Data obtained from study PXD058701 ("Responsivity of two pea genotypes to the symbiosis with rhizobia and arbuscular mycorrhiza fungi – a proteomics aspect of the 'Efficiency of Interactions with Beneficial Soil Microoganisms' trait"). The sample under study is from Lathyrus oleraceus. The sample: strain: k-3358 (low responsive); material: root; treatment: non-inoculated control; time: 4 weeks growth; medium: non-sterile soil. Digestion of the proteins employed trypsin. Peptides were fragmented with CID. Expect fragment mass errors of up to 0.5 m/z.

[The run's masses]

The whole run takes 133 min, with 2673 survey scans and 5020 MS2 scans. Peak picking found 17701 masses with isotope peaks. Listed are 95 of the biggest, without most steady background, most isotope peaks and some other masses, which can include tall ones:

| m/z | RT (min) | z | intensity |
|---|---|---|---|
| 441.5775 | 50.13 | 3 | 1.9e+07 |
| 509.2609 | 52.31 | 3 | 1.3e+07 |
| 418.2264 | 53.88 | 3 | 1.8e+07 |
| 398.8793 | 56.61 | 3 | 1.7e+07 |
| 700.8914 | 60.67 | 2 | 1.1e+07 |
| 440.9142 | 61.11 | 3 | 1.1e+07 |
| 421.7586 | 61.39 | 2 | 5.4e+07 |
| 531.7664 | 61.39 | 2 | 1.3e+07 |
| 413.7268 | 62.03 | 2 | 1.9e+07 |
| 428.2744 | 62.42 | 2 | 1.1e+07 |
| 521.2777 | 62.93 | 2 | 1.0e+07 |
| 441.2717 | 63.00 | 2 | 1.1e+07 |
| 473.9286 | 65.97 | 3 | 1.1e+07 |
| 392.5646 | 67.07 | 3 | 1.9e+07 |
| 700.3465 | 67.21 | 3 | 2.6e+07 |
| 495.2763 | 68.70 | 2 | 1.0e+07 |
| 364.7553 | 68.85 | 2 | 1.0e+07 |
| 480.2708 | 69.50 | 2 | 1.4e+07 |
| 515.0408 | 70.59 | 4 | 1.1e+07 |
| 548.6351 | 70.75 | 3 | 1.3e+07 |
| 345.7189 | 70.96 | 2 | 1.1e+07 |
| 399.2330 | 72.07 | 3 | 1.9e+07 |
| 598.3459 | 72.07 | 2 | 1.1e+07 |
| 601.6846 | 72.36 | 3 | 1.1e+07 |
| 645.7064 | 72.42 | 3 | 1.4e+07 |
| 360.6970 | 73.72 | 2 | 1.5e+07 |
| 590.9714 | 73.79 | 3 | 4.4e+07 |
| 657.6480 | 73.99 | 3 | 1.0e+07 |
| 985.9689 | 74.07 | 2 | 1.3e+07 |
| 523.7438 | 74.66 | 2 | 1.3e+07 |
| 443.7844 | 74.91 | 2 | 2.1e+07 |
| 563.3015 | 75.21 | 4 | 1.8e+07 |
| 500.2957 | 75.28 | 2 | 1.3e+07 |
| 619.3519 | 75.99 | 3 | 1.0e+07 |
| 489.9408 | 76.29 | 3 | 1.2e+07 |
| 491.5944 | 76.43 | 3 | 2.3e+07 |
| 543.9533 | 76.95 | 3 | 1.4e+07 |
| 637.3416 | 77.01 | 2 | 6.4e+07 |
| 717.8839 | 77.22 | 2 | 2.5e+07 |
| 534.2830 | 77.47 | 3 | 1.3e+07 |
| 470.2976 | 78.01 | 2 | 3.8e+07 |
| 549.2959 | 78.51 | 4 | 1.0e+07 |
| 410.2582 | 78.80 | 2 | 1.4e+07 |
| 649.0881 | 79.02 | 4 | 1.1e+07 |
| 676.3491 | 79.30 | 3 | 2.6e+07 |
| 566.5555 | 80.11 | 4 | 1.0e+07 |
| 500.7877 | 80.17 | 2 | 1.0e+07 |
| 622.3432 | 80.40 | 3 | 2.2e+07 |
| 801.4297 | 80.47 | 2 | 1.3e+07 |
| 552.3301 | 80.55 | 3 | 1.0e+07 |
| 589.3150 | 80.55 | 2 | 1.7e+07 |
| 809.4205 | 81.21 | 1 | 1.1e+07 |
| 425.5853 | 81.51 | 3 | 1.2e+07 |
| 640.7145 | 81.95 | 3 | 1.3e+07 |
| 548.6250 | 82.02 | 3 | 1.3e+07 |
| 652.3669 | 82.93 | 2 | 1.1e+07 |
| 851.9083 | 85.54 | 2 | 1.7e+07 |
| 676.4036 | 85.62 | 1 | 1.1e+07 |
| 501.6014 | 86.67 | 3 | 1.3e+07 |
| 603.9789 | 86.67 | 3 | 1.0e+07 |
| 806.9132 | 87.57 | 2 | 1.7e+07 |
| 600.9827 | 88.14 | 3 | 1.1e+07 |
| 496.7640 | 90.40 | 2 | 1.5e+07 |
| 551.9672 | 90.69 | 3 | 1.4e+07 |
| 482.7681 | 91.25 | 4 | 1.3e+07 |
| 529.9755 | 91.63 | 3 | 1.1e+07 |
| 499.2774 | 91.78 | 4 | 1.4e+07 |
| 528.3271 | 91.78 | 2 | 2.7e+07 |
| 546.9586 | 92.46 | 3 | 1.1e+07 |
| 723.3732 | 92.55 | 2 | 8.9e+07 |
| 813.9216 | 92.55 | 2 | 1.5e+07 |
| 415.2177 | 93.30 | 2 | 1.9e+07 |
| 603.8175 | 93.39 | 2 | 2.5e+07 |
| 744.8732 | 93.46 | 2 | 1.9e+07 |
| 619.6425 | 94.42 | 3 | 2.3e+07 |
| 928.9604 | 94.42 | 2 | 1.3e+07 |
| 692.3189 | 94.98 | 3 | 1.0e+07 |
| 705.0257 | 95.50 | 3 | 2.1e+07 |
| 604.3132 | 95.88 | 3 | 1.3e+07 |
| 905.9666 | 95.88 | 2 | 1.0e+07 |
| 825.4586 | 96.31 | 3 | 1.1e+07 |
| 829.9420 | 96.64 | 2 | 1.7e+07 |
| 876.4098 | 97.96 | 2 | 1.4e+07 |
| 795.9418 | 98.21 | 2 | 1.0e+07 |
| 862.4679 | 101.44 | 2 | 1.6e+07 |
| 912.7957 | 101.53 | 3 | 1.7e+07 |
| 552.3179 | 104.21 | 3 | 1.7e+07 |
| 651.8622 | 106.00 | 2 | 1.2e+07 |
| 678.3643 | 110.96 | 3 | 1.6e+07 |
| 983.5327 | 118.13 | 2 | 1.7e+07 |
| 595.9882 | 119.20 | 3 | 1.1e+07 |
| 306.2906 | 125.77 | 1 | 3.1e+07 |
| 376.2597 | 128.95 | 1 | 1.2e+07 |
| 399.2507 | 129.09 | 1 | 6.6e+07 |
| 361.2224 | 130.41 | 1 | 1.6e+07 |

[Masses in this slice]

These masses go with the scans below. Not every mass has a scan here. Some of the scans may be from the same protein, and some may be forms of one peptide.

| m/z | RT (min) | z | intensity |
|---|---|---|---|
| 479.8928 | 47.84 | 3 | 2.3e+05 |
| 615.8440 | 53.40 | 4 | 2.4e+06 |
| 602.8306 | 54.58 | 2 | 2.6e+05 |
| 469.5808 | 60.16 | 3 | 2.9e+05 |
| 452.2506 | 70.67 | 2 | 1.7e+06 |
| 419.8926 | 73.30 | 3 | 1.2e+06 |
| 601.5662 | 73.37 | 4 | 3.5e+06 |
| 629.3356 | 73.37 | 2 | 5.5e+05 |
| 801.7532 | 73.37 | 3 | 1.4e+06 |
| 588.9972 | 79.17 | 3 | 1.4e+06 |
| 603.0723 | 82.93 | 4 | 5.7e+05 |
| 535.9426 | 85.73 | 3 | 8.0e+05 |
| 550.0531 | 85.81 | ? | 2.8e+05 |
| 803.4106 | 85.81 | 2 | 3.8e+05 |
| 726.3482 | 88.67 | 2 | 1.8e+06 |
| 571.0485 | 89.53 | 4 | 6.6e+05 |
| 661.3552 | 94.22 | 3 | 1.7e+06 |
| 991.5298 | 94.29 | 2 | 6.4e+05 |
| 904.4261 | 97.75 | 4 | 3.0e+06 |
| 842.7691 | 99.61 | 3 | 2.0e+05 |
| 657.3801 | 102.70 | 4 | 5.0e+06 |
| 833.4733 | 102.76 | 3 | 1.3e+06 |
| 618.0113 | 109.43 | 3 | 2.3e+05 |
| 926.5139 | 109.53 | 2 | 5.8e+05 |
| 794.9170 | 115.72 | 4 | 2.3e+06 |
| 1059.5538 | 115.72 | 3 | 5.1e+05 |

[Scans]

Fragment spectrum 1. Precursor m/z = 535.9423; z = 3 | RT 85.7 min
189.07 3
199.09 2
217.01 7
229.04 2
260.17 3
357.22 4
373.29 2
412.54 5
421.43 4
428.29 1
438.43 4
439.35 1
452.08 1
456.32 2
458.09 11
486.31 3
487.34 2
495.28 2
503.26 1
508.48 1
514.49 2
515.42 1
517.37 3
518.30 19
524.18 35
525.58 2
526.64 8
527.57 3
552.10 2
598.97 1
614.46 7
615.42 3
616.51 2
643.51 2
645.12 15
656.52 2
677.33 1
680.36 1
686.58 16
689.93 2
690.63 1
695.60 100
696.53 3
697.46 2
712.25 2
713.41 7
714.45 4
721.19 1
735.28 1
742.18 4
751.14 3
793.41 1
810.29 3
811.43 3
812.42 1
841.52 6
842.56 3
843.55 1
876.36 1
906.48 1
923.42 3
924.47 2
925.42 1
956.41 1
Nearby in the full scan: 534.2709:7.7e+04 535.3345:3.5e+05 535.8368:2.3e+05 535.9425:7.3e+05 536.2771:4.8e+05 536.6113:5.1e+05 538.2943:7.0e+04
Plausible peptides:
1. SETGEILYGLTHASK (near certain)
Assigned peaks: 189.07 -> a2, 217.01 -> b2, 458.09 -> y13-H2O+++, 495.28 -> y9++, 645.12 -> y12++, 686.58 -> y13-H2O++ or b13++, 695.60 -> y13++, 713.41 -> y7

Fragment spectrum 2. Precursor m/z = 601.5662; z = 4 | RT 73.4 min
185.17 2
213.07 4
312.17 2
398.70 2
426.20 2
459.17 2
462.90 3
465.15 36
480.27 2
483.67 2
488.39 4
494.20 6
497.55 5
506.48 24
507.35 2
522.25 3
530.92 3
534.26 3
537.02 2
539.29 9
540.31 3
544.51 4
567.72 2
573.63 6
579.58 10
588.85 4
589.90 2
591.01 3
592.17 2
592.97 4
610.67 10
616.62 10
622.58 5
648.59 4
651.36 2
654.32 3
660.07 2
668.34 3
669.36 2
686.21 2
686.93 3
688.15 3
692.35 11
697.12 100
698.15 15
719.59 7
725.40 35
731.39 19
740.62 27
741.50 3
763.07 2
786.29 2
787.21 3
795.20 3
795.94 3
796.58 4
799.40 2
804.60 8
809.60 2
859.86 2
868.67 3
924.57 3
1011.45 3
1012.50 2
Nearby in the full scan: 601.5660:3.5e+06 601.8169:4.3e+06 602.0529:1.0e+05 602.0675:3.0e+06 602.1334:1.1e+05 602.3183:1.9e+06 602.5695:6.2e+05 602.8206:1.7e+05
Plausible peptides:
1. VLVNIEQQSPDIAQGVHGHFSK (near certain)
Assigned peaks: 213.07 -> b2, 312.17 -> b3, 426.20 -> b4, 465.15 -> y13+++, 506.48 -> b9++, 522.25 -> b5-NH3, 539.29 -> b5, 540.31 -> b5 isotope, 579.58 -> y16+++, 591.01 -> y11++, 616.62 -> y17-H2O+++ or y17-NH3+++, 668.34 -> b6, 669.36 -> b6 isotope, 692.35 -> y19-H2O+++ or y19-NH3+++, 697.12 -> y13++, 731.39 -> y14-H2O++ or y20+++, 740.62 -> y14++, 804.60 -> y15++, 924.57 -> b8, 1011.45 -> b9, 1012.50 -> b9 isotope

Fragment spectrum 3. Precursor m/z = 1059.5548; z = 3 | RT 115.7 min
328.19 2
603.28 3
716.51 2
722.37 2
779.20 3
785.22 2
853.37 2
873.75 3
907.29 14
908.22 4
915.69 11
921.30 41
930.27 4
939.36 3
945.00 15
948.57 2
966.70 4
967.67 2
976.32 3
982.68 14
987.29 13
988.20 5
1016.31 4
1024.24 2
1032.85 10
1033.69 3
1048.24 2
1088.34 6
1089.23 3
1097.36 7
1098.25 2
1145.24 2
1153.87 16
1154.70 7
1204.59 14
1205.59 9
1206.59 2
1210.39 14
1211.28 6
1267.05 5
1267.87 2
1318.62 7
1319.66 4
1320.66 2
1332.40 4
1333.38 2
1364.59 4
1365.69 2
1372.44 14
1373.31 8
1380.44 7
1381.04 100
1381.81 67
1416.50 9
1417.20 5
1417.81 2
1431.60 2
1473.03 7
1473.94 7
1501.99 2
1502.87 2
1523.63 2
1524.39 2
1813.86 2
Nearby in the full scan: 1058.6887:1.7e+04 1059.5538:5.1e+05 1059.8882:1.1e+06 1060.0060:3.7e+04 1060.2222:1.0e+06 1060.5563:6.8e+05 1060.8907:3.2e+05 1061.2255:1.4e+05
Plausible peptides:
1. MTLAPMLLLENHPFHLNPNNYISEIVR (near certain)
Assigned peaks: 603.28 -> y5, 785.22 -> y13++, 873.75 -> b15++, 907.29 -> y15++, 921.30 -> y23+++ or b16-H2O++, 930.27 -> b16++, 982.68 -> y25+++, 987.29 -> b17++, 1032.85 -> y17++, 1097.36 -> y18++, 1153.87 -> y19++, 1204.59 -> y10, 1205.59 -> y10 isotope, 1210.39 -> y20++, 1267.05 -> y21++, 1318.62 -> y11, 1319.66 -> y11 isotope, 1332.40 -> y22++, 1364.59 -> b12, 1365.69 -> b12 isotope, 1381.04 -> y23++, 1416.50 -> y24++, 1473.03 -> y25++

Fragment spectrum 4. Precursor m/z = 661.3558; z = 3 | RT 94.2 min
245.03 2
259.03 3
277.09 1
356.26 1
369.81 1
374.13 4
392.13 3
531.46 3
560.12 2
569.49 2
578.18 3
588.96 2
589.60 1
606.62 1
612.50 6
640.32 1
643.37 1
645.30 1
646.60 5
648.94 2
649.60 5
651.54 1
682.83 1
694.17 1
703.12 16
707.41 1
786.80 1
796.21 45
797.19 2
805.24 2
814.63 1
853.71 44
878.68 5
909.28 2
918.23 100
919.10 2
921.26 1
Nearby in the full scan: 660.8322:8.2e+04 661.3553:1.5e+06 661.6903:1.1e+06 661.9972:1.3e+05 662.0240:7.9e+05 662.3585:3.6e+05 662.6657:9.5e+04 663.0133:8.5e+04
Plausible peptides:
1. LIKGPTKPLLDDLWDEE (near certain)
Assigned peaks: 259.03 -> y2-H2O, 374.13 -> y3-H2O, 392.13 -> y3, 531.46 -> b10++, 560.12 -> y4-H2O, 569.49 -> b15+++, 578.18 -> y4, 612.50 -> b16+++, 646.60 -> b12++, 703.12 -> b13++, 796.21 -> b14++, 853.71 -> b15++, 878.68 -> y15++, 918.23 -> b16++

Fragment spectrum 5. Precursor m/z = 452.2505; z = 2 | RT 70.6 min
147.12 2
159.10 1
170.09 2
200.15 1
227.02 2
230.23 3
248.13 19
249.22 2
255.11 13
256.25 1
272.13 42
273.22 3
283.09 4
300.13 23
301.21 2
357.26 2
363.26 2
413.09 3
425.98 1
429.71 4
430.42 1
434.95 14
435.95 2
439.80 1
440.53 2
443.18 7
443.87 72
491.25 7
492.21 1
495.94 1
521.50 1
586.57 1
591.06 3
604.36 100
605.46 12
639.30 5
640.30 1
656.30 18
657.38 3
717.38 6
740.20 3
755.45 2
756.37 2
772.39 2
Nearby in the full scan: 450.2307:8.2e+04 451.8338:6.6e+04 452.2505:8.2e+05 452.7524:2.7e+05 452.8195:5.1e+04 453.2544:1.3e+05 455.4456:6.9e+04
Plausible peptides:
1. WILQDTK (near certain)
Assigned peaks: 230.23 -> y2-H2O, 248.13 -> y2, 272.13 -> a2, 283.09 -> b2-NH3, 300.13 -> b2, 363.26 -> y3, 413.09 -> b3, 443.18 -> prec-H2O++, 491.25 -> y4, 492.21 -> y4 isotope, 604.36 -> y5, 605.46 -> y5 isotope, 639.30 -> b5-NH3, 640.30 -> b5-NH3 isotope, 656.30 -> b5, 657.38 -> b5 isotope, 717.38 -> y6, 740.20 -> b6-NH3

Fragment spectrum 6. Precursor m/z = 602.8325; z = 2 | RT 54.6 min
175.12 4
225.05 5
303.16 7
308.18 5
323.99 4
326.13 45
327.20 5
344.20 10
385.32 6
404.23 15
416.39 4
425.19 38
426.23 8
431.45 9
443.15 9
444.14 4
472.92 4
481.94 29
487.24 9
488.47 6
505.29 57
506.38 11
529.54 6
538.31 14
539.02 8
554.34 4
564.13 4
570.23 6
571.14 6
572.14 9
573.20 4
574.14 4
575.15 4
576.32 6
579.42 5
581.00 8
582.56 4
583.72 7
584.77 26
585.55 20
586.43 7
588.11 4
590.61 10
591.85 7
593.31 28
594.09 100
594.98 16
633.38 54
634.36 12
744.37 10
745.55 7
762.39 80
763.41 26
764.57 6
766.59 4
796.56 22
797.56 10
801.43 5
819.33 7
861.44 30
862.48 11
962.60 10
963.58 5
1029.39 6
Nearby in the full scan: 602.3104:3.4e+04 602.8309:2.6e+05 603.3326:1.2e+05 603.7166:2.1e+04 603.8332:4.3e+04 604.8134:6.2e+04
Plausible peptides:
1. [Acetyl]-SLTVEKTTAGR (near certain)
Assigned peaks: 175.12 -> y1, 225.05 -> b2-H2O, 303.16 -> y3, 326.13 -> b3-H2O, 344.20 -> b3, 404.23 -> y4, 425.19 -> b4-H2O, 426.23 -> b4-H2O isotope, 431.45 -> y8++, 443.15 -> b4, 481.94 -> y9++, 487.24 -> y5-H2O or b9++, 505.29 -> y5, 506.38 -> y5 isotope, 538.31 -> y10++, 554.34 -> b5-H2O, 594.09 -> prec-H2O++, 633.38 -> y6, 634.36 -> y6 isotope, 744.37 -> y7-H2O, 762.39 -> y7, 763.41 -> y7 isotope, 801.43 -> b7, 861.44 -> y8, 862.48 -> y8 isotope, 962.60 -> y9, 963.58 -> y9 isotope

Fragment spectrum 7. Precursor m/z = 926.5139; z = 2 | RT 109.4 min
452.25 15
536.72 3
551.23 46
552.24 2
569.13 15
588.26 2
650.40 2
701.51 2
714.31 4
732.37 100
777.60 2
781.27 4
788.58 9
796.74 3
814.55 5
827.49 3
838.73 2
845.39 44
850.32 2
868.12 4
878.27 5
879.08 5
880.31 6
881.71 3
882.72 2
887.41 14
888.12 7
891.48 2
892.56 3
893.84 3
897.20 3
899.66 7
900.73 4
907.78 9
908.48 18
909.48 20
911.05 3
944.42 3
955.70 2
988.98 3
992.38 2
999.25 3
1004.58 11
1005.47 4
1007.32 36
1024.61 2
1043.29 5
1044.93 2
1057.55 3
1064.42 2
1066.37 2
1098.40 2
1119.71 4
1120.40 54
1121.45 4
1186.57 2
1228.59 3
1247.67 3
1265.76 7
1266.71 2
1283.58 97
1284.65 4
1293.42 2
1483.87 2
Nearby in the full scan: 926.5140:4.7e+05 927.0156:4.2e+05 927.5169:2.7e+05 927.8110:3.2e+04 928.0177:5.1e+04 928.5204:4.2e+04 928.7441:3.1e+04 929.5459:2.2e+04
Plausible peptides:
1. [Acetyl]-AAALTVPEIVLPSSTGQR (very likely)
Assigned peaks: 452.25 -> b5-H2O, 551.23 -> b6-H2O, 552.24 -> b6-H2O isotope, 569.13 -> b6, 714.31 -> y7-H2O, 732.37 -> y7, 845.39 -> y8, 908.48 -> b9, 944.42 -> y9, 1007.32 -> b10, 1057.55 -> y10, 1120.40 -> b11, 1121.45 -> b11 isotope, 1186.57 -> y11, 1283.58 -> y12, 1284.65 -> y12 isotope

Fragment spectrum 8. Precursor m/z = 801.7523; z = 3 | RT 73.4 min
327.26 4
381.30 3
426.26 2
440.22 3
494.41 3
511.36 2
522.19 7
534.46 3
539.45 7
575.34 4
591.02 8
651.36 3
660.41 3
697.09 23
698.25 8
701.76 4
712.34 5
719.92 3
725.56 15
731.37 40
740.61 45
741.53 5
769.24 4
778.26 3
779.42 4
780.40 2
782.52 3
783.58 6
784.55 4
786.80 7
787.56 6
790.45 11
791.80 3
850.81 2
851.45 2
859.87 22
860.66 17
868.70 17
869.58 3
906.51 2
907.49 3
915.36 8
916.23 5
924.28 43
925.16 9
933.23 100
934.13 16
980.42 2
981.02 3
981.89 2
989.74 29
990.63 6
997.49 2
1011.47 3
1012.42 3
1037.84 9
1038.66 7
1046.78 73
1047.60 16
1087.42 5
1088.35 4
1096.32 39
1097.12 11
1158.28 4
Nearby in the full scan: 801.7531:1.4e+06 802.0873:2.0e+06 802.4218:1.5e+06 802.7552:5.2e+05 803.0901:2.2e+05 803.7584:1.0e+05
Same neutral mass as scan 2, in a different charge state and at about the same time. Shared peaks include scan 2's b4, b5, b9, y11++, y13++ and y14++.
Plausible peptides:
1. VLVNIEQQSPDIAQGVHGHFSK (near certain)
Assigned peaks: 381.30 -> y3, 426.26 -> b4, 539.45 -> b5, 575.34 -> y5, 591.02 -> y11++, 697.09 -> y13++, 712.34 -> y6, 731.37 -> y20+++, 740.61 -> y14++, 851.45 -> y8-NH3, 859.87 -> y16-H2O++ or y16-NH3++, 868.70 -> y16++ or y8, 924.28 -> y17-H2O++ or b8, 933.23 -> y17++, 989.74 -> y18++, 1011.47 -> b9, 1037.84 -> y19-H2O++, 1046.78 -> y19++, 1096.32 -> y20++

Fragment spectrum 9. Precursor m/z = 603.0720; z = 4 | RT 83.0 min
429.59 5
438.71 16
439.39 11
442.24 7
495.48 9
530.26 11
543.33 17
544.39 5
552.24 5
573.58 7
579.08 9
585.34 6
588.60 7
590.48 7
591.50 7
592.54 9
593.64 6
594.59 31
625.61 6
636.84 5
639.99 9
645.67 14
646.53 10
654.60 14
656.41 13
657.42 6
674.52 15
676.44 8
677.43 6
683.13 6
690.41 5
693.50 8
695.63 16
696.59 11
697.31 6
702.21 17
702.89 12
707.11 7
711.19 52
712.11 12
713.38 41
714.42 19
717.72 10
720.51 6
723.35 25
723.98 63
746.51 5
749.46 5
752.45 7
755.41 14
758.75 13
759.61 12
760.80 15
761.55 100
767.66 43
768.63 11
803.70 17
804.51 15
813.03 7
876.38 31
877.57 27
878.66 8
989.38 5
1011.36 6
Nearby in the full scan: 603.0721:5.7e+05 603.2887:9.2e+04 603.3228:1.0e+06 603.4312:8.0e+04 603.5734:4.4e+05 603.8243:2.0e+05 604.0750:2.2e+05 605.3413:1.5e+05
Against scan 1, the neutral mass is about 803.45 Da heavier. The peaks in common include scan 1's y7, y9++ and y13++.
Plausible peptides:
1. KIFSAEKSETGEILYGLTHASK (near certain)
Assigned peaks: 442.24 -> y4, 495.48 -> y9++, 543.33 -> y5, 544.39 -> y5 isotope, 654.60 -> b12++, 656.41 -> y6, 657.42 -> y6 isotope, 676.44 -> b6, 695.63 -> y13++, 711.19 -> b13++, 713.38 -> y7, 714.42 -> y7 isotope, 767.66 -> b14++, 803.70 -> y15++, 876.38 -> y8

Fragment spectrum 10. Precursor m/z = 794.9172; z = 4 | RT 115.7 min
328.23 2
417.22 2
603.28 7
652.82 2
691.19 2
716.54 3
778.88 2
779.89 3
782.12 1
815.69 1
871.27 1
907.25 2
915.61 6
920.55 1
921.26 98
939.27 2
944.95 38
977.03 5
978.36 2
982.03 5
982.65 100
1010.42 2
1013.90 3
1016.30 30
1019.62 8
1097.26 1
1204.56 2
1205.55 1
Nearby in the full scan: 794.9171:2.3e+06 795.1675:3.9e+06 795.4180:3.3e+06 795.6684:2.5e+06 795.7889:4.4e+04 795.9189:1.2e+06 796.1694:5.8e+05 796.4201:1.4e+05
The same neutral mass as scan 3, in a different charge state and at about the same time. Shared peaks include scan 3's y5, y10 and y25+++.
Plausible peptides:
1. MTLAPMLLLENHPFHLNPNNYISEIVR (very likely)
Assigned peaks: 328.23 -> b3-H2O, 603.28 -> y5, 921.26 -> b16-H2O++ or y23+++, 944.95 -> y24+++, 982.65 -> y25+++, 1016.30 -> y26+++, 1204.56 -> y10, 1205.55 -> y10 isotope

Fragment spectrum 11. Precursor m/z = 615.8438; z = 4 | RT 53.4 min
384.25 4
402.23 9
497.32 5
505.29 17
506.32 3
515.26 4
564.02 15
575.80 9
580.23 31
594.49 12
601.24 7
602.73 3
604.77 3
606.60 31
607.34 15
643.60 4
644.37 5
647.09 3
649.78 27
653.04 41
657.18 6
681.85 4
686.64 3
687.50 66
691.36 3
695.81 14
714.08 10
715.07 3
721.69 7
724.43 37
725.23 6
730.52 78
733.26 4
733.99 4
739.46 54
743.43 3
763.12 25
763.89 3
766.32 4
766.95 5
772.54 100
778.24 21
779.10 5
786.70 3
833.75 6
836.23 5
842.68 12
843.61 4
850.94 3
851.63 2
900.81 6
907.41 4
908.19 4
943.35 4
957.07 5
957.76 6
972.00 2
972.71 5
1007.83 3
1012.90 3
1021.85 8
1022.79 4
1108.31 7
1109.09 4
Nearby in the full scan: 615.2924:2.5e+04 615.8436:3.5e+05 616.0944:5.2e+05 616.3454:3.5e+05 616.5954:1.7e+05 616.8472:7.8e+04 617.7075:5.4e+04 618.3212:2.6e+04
Plausible peptides: not identified

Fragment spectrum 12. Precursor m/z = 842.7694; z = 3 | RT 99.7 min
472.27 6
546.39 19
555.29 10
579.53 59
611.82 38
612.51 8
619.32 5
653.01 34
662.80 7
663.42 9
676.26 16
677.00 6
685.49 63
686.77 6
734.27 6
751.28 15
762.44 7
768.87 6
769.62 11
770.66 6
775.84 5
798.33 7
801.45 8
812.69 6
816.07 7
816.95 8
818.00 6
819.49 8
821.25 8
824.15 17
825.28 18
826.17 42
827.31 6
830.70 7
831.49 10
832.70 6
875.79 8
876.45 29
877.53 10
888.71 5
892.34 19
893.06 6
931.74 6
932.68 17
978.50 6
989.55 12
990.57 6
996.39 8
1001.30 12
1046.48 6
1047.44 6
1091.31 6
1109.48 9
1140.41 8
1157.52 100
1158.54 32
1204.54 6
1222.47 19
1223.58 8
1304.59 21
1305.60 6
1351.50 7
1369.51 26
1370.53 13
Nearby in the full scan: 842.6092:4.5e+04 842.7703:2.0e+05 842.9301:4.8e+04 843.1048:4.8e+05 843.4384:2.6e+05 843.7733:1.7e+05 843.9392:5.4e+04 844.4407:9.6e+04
Plausible peptides:
1. LYQM[Oxidation]QASGTLLFPAINVNDSVTK (very likely)
Assigned peaks: 555.29 -> b10++, 579.53 -> y11++, 611.82 -> b11++, 653.01 -> y12++, 663.42 -> y6, 676.26 -> b12-H2O++, 685.49 -> b12++, 751.28 -> b6, 762.44 -> y7, 769.62 -> b14++, 816.95 -> b15-H2O++ or y15++, 821.25 -> b7-NH3, 826.17 -> b15++, 876.45 -> y8, 877.53 -> y8 isotope, 932.68 -> b17++, 989.55 -> y9 or b18++, 996.39 -> b9, 1109.48 -> b10, 1140.41 -> b21++ or y11-NH3, 1157.52 -> y11, 1158.54 -> y11 isotope, 1204.54 -> b11-H2O, 1222.47 -> b11, 1223.58 -> b11 isotope, 1304.59 -> y12, 1305.60 -> y12 isotope, 1369.51 -> b12, 1370.53 -> b12 isotope

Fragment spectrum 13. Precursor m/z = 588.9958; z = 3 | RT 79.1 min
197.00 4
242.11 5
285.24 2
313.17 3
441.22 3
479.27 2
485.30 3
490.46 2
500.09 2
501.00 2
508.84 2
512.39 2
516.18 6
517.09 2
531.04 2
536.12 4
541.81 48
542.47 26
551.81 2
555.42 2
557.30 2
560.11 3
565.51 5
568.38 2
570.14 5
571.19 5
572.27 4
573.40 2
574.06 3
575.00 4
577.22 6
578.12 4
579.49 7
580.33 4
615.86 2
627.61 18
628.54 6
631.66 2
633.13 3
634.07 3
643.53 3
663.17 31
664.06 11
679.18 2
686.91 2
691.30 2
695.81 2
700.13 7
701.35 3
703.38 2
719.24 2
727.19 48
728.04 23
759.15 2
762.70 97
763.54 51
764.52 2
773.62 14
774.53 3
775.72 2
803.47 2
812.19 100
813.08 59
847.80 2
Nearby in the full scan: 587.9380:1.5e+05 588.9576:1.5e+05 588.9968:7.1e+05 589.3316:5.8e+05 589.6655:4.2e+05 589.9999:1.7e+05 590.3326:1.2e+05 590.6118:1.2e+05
Plausible peptides: no reliable match

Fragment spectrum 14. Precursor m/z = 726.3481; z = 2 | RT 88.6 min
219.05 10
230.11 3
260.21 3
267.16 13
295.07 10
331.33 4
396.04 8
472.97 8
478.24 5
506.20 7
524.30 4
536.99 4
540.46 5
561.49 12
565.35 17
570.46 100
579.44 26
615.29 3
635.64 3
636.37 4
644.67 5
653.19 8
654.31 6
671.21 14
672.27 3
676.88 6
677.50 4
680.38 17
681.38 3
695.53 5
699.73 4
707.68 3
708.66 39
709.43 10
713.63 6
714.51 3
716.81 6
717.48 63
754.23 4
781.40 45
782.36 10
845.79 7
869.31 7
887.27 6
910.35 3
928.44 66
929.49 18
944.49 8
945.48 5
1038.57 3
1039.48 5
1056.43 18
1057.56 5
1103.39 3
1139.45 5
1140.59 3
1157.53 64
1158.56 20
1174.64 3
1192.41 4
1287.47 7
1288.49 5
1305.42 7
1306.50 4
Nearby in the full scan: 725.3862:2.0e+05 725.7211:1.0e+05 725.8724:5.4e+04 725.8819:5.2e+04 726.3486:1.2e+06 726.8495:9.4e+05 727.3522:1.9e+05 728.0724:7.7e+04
Plausible peptides:
1. YMTQFTDSFALK (near certain)
Assigned peaks: 260.21 -> y2, 267.16 -> a2, 295.07 -> b2, 331.33 -> y3, 396.04 -> b3, 478.24 -> y4, 506.20 -> b4-H2O, 524.30 -> b4, 565.35 -> y5, 570.46 -> y10-H2O++, 579.44 -> y10++, 653.19 -> b5-H2O, 671.21 -> b5, 672.27 -> b5 isotope, 680.38 -> y6, 681.38 -> y6 isotope, 717.48 -> prec-H2O++, 754.23 -> b6-H2O, 781.40 -> y7, 782.36 -> y7 isotope, 869.31 -> b7-H2O, 887.27 -> b7, 910.35 -> y8-H2O, 928.44 -> y8, 929.49 -> y8 isotope, 1038.57 -> y9-H2O, 1039.48 -> y9-NH3, 1056.43 -> y9, 1057.56 -> y9 isotope, 1103.39 -> b9-H2O, 1139.45 -> y10-H2O, 1157.53 -> y10, 1158.56 -> y10 isotope, 1192.41 -> b10, 1287.47 -> b11-H2O, 1305.42 -> b11, 1306.50 -> b11 isotope

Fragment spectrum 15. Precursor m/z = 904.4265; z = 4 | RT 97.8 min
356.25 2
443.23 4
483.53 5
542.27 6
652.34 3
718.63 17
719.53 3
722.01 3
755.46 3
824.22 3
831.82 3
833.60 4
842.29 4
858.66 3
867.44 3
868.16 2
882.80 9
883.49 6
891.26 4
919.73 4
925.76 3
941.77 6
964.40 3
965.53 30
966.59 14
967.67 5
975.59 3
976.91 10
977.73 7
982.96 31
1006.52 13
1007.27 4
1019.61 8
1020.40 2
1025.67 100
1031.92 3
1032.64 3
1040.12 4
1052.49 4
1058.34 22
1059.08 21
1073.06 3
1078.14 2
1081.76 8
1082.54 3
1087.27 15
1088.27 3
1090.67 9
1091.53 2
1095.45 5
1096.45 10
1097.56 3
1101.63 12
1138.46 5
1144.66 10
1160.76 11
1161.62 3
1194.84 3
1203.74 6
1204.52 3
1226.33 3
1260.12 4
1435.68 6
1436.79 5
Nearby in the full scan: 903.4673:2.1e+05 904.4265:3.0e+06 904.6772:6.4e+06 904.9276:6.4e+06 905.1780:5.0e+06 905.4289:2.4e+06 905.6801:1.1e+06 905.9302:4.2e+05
Plausible peptides:
1. SPEEVGAGDQGHMFGYATDETPELMPLSHVLATK (near certain)
Assigned peaks: 443.23 -> b4, 542.27 -> b5, 718.63 -> y13++, 755.46 -> y7, 831.82 -> b16++, 842.29 -> b9, 867.44 -> b17++, 882.80 -> y24+++, 965.53 -> y9, 966.59 -> y9 isotope, 975.59 -> b19++, 976.91 -> y18++, 982.96 -> y27+++, 1006.52 -> y28+++, 1040.12 -> b20++, 1058.34 -> y19++ or y30+++, 1081.76 -> b21-H2O++ or b21-NH3++, 1087.27 -> y20++, 1090.67 -> b21++, 1096.45 -> y10, 1097.56 -> y10 isotope, 1160.76 -> y21++, 1226.33 -> y22++, 1260.12 -> b24++

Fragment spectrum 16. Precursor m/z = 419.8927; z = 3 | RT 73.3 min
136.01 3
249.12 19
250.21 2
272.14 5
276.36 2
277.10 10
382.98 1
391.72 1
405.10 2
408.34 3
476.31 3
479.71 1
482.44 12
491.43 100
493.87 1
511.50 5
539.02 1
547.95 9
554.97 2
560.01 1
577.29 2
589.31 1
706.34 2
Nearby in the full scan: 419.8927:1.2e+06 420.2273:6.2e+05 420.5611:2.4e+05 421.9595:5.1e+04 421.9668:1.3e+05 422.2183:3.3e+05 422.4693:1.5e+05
Plausible peptides:
1. YLFKETGFPR (near certain)
Assigned peaks: 249.12 -> a2, 272.14 -> y2, 277.10 -> b2, 476.31 -> y4, 482.44 -> y8-H2O++, 491.43 -> y8++, 547.95 -> y9++, 577.29 -> y5, 706.34 -> y6

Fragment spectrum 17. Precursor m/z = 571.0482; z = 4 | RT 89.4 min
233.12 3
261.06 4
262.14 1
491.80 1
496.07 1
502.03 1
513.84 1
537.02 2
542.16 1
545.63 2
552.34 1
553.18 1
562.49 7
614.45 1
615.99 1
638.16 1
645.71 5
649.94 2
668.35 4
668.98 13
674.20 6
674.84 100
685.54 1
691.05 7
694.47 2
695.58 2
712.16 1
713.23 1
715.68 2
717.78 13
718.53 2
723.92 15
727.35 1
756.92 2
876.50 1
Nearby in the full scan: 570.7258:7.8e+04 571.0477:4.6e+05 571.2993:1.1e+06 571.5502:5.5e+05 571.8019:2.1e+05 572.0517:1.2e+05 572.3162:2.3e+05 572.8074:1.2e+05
Plausible peptides:
1. IFSAEKSETGEILYGLTHASK (likely)
Assigned peaks: 233.12 -> a2, 261.06 -> b2, 645.71 -> y18+++, 717.78 -> y20-H2O+++ or y20-NH3+++

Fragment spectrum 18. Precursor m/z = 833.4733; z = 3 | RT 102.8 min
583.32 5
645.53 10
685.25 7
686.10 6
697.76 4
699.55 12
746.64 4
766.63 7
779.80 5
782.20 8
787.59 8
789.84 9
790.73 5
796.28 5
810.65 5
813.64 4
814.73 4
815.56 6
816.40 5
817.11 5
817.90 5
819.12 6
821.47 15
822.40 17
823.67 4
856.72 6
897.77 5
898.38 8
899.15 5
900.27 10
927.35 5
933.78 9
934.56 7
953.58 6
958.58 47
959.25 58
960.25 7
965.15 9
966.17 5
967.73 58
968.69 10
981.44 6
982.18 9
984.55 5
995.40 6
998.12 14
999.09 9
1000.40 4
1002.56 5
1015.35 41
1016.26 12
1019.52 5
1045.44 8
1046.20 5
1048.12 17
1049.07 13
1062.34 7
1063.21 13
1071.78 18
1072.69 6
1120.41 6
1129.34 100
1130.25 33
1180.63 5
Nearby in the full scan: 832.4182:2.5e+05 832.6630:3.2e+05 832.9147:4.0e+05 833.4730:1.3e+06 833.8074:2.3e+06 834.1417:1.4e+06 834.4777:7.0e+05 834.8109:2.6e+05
Plausible peptides:
1. LQDILPSIIHQLGPDNLENLKK (very likely)
Assigned peaks: 583.32 -> b5, 958.58 -> y17++, 1015.35 -> y18++, 1071.78 -> y19++, 1129.34 -> y20++

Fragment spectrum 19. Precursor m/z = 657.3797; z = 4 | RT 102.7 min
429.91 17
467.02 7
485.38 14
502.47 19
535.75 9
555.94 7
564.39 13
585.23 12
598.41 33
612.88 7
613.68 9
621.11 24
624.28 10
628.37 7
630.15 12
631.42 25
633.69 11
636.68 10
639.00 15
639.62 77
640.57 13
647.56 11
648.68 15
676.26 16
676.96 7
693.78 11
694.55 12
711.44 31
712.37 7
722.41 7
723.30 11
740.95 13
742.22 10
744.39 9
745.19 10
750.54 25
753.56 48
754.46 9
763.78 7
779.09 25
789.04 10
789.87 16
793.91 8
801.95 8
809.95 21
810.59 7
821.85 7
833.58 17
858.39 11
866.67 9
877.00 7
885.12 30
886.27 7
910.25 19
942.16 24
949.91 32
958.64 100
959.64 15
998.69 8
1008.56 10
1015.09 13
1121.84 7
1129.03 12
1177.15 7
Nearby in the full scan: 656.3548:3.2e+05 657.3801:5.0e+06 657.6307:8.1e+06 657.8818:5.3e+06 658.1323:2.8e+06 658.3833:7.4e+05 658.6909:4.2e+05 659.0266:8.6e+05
Relative to scan 18, this peptide measures about 128.09 Da heavier. The peaks in common include that scan's y17++ and y18++. Shifted by that mass: that scan's b5 to 711.44 (b6 here).
Plausible peptides:
1. KLQDILPSIIHQLGPDNLENLKK (near certain)
Assigned peaks: 429.91 -> y7++, 485.38 -> b4 or y4-NH3, 502.47 -> y4, 564.39 -> y10++, 598.41 -> b5, 621.11 -> y11++ or b11-H2O++, 630.15 -> b11++, 631.42 -> y5, 639.62 -> y17+++, 711.44 -> b6, 712.37 -> b6 isotope, 744.39 -> y6, 750.54 -> b13++, 753.56 -> y13++, 779.09 -> b14++, 809.95 -> y14++, 858.39 -> y7, 866.67 -> y15++, 885.12 -> b16++, 910.25 -> y16++, 942.16 -> b17++, 958.64 -> y17++, 998.69 -> b18++, 1008.56 -> b9, 1015.09 -> y18++, 1121.84 -> b10, 1177.15 -> b21++

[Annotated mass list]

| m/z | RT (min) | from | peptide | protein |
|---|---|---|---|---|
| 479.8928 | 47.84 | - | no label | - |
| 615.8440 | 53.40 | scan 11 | no label | - |
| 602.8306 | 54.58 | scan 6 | [Acetyl]-SLTVEKTTAGR | Adenosylhomocysteinase (A0A9D4VK01) |
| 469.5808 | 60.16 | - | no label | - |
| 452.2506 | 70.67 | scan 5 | WILQDTK | Uncharacterized protein (A0A9D4WHX9) |
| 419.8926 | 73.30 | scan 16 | YLFKETGFPR | Uncharacterized protein (A0A9D4WHX9) |
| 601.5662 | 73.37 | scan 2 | VLVNIEQQSPDIAQGVHGHFSK | S-adenosylmethionine synthase (A0A9D5AZU5) |
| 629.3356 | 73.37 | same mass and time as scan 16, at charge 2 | YLFKETGFPR | Uncharacterized protein (A0A9D4WHX9) |
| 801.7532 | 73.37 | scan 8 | VLVNIEQQSPDIAQGVHGHFSK | S-adenosylmethionine synthase (A0A9D5AZU5) |
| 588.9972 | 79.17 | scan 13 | no label | - |
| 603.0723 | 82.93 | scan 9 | KIFSAEKSETGEILYGLTHASK | Uncharacterized protein (A0A9D4WHX9) |
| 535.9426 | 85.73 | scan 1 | SETGEILYGLTHASK | Uncharacterized protein (A0A9D4WHX9) |
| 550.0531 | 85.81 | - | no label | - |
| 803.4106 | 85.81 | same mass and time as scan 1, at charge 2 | SETGEILYGLTHASK | Uncharacterized protein (A0A9D4WHX9) |
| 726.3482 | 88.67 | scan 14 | YMTQFTDSFALK | Uncharacterized protein (A0A9D4WHX9) |
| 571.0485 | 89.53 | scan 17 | IFSAEKSETGEILYGLTHASK (uncertain) | Uncharacterized protein (A0A9D4WHX9), if the peptide is right |
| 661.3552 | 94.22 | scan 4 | LIKGPTKPLLDDLWDEE | NADP-dependent oxidoreductase domain-containing protein (A0A9D4WP95) |
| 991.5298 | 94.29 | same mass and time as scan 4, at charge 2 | LIKGPTKPLLDDLWDEE | NADP-dependent oxidoreductase domain-containing protein (A0A9D4WP95) |
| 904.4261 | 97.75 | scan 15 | SPEEVGAGDQGHMFGYATDETPELMPLSHVLATK | S-adenosylmethionine synthase (A0A9D5AZU5) |
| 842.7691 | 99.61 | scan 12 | LYQM[Oxidation]QASGTLLFPAINVNDSVTK | Adenosylhomocysteinase (A0A9D4VK01) |
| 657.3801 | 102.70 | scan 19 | KLQDILPSIIHQLGPDNLENLKK | Nascent polypeptide-associated complex subunit beta (A0A9D4ZXR2) |
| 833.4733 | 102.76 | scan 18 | LQDILPSIIHQLGPDNLENLKK | Nascent polypeptide-associated complex subunit beta (A0A9D4ZXR2) |
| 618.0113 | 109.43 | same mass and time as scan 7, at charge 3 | [Acetyl]-AAALTVPEIVLPSSTGQR | NADP-dependent oxidoreductase domain-containing protein (A0A9D4WP95) |
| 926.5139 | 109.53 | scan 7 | [Acetyl]-AAALTVPEIVLPSSTGQR | NADP-dependent oxidoreductase domain-containing protein (A0A9D4WP95) |
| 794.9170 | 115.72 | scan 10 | MTLAPMLLLENHPFHLNPNNYISEIVR | Uncharacterized protein (A0A9D4WHX9) |
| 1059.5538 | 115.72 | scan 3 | MTLAPMLLLENHPFHLNPNNYISEIVR | Uncharacterized protein (A0A9D4WHX9) |

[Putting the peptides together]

- Scans 1, 3, 5, 9, 10, 14 and 16: 6 peptides of Uncharacterized protein (KIW84_066599, A0A9D4WHX9). These scans cover residues 68-79, 128-183 and 376-385 of its 403 residues. Scan 17 may belong here too.
- Scans 2, 8 and 15: 2 peptides of S-adenosylmethionine synthase (KIW84_030830, A0A9D5AZU5). These scans cover residues 93-148 of its 394 residues.
- Scans 4 and 7: 2 peptides of NADP-dependent oxidoreductase domain-containing protein (KIW84_053045, A0A9D4WP95). These scans cover residues 2-19 and 299-315 of its 315 residues.
- Scans 6 and 12: 2 peptides of Adenosylhomocysteinase (KIW84_071912, A0A9D4VK01). These scans cover residues 2-12 and 213-235 of its 245 residues.
- Scans 18 and 19: 2 peptides of Nascent polypeptide-associated complex subunit beta (KIW84_074232, A0A9D4ZXR2). These scans cover residues 118-140 of its 187 residues.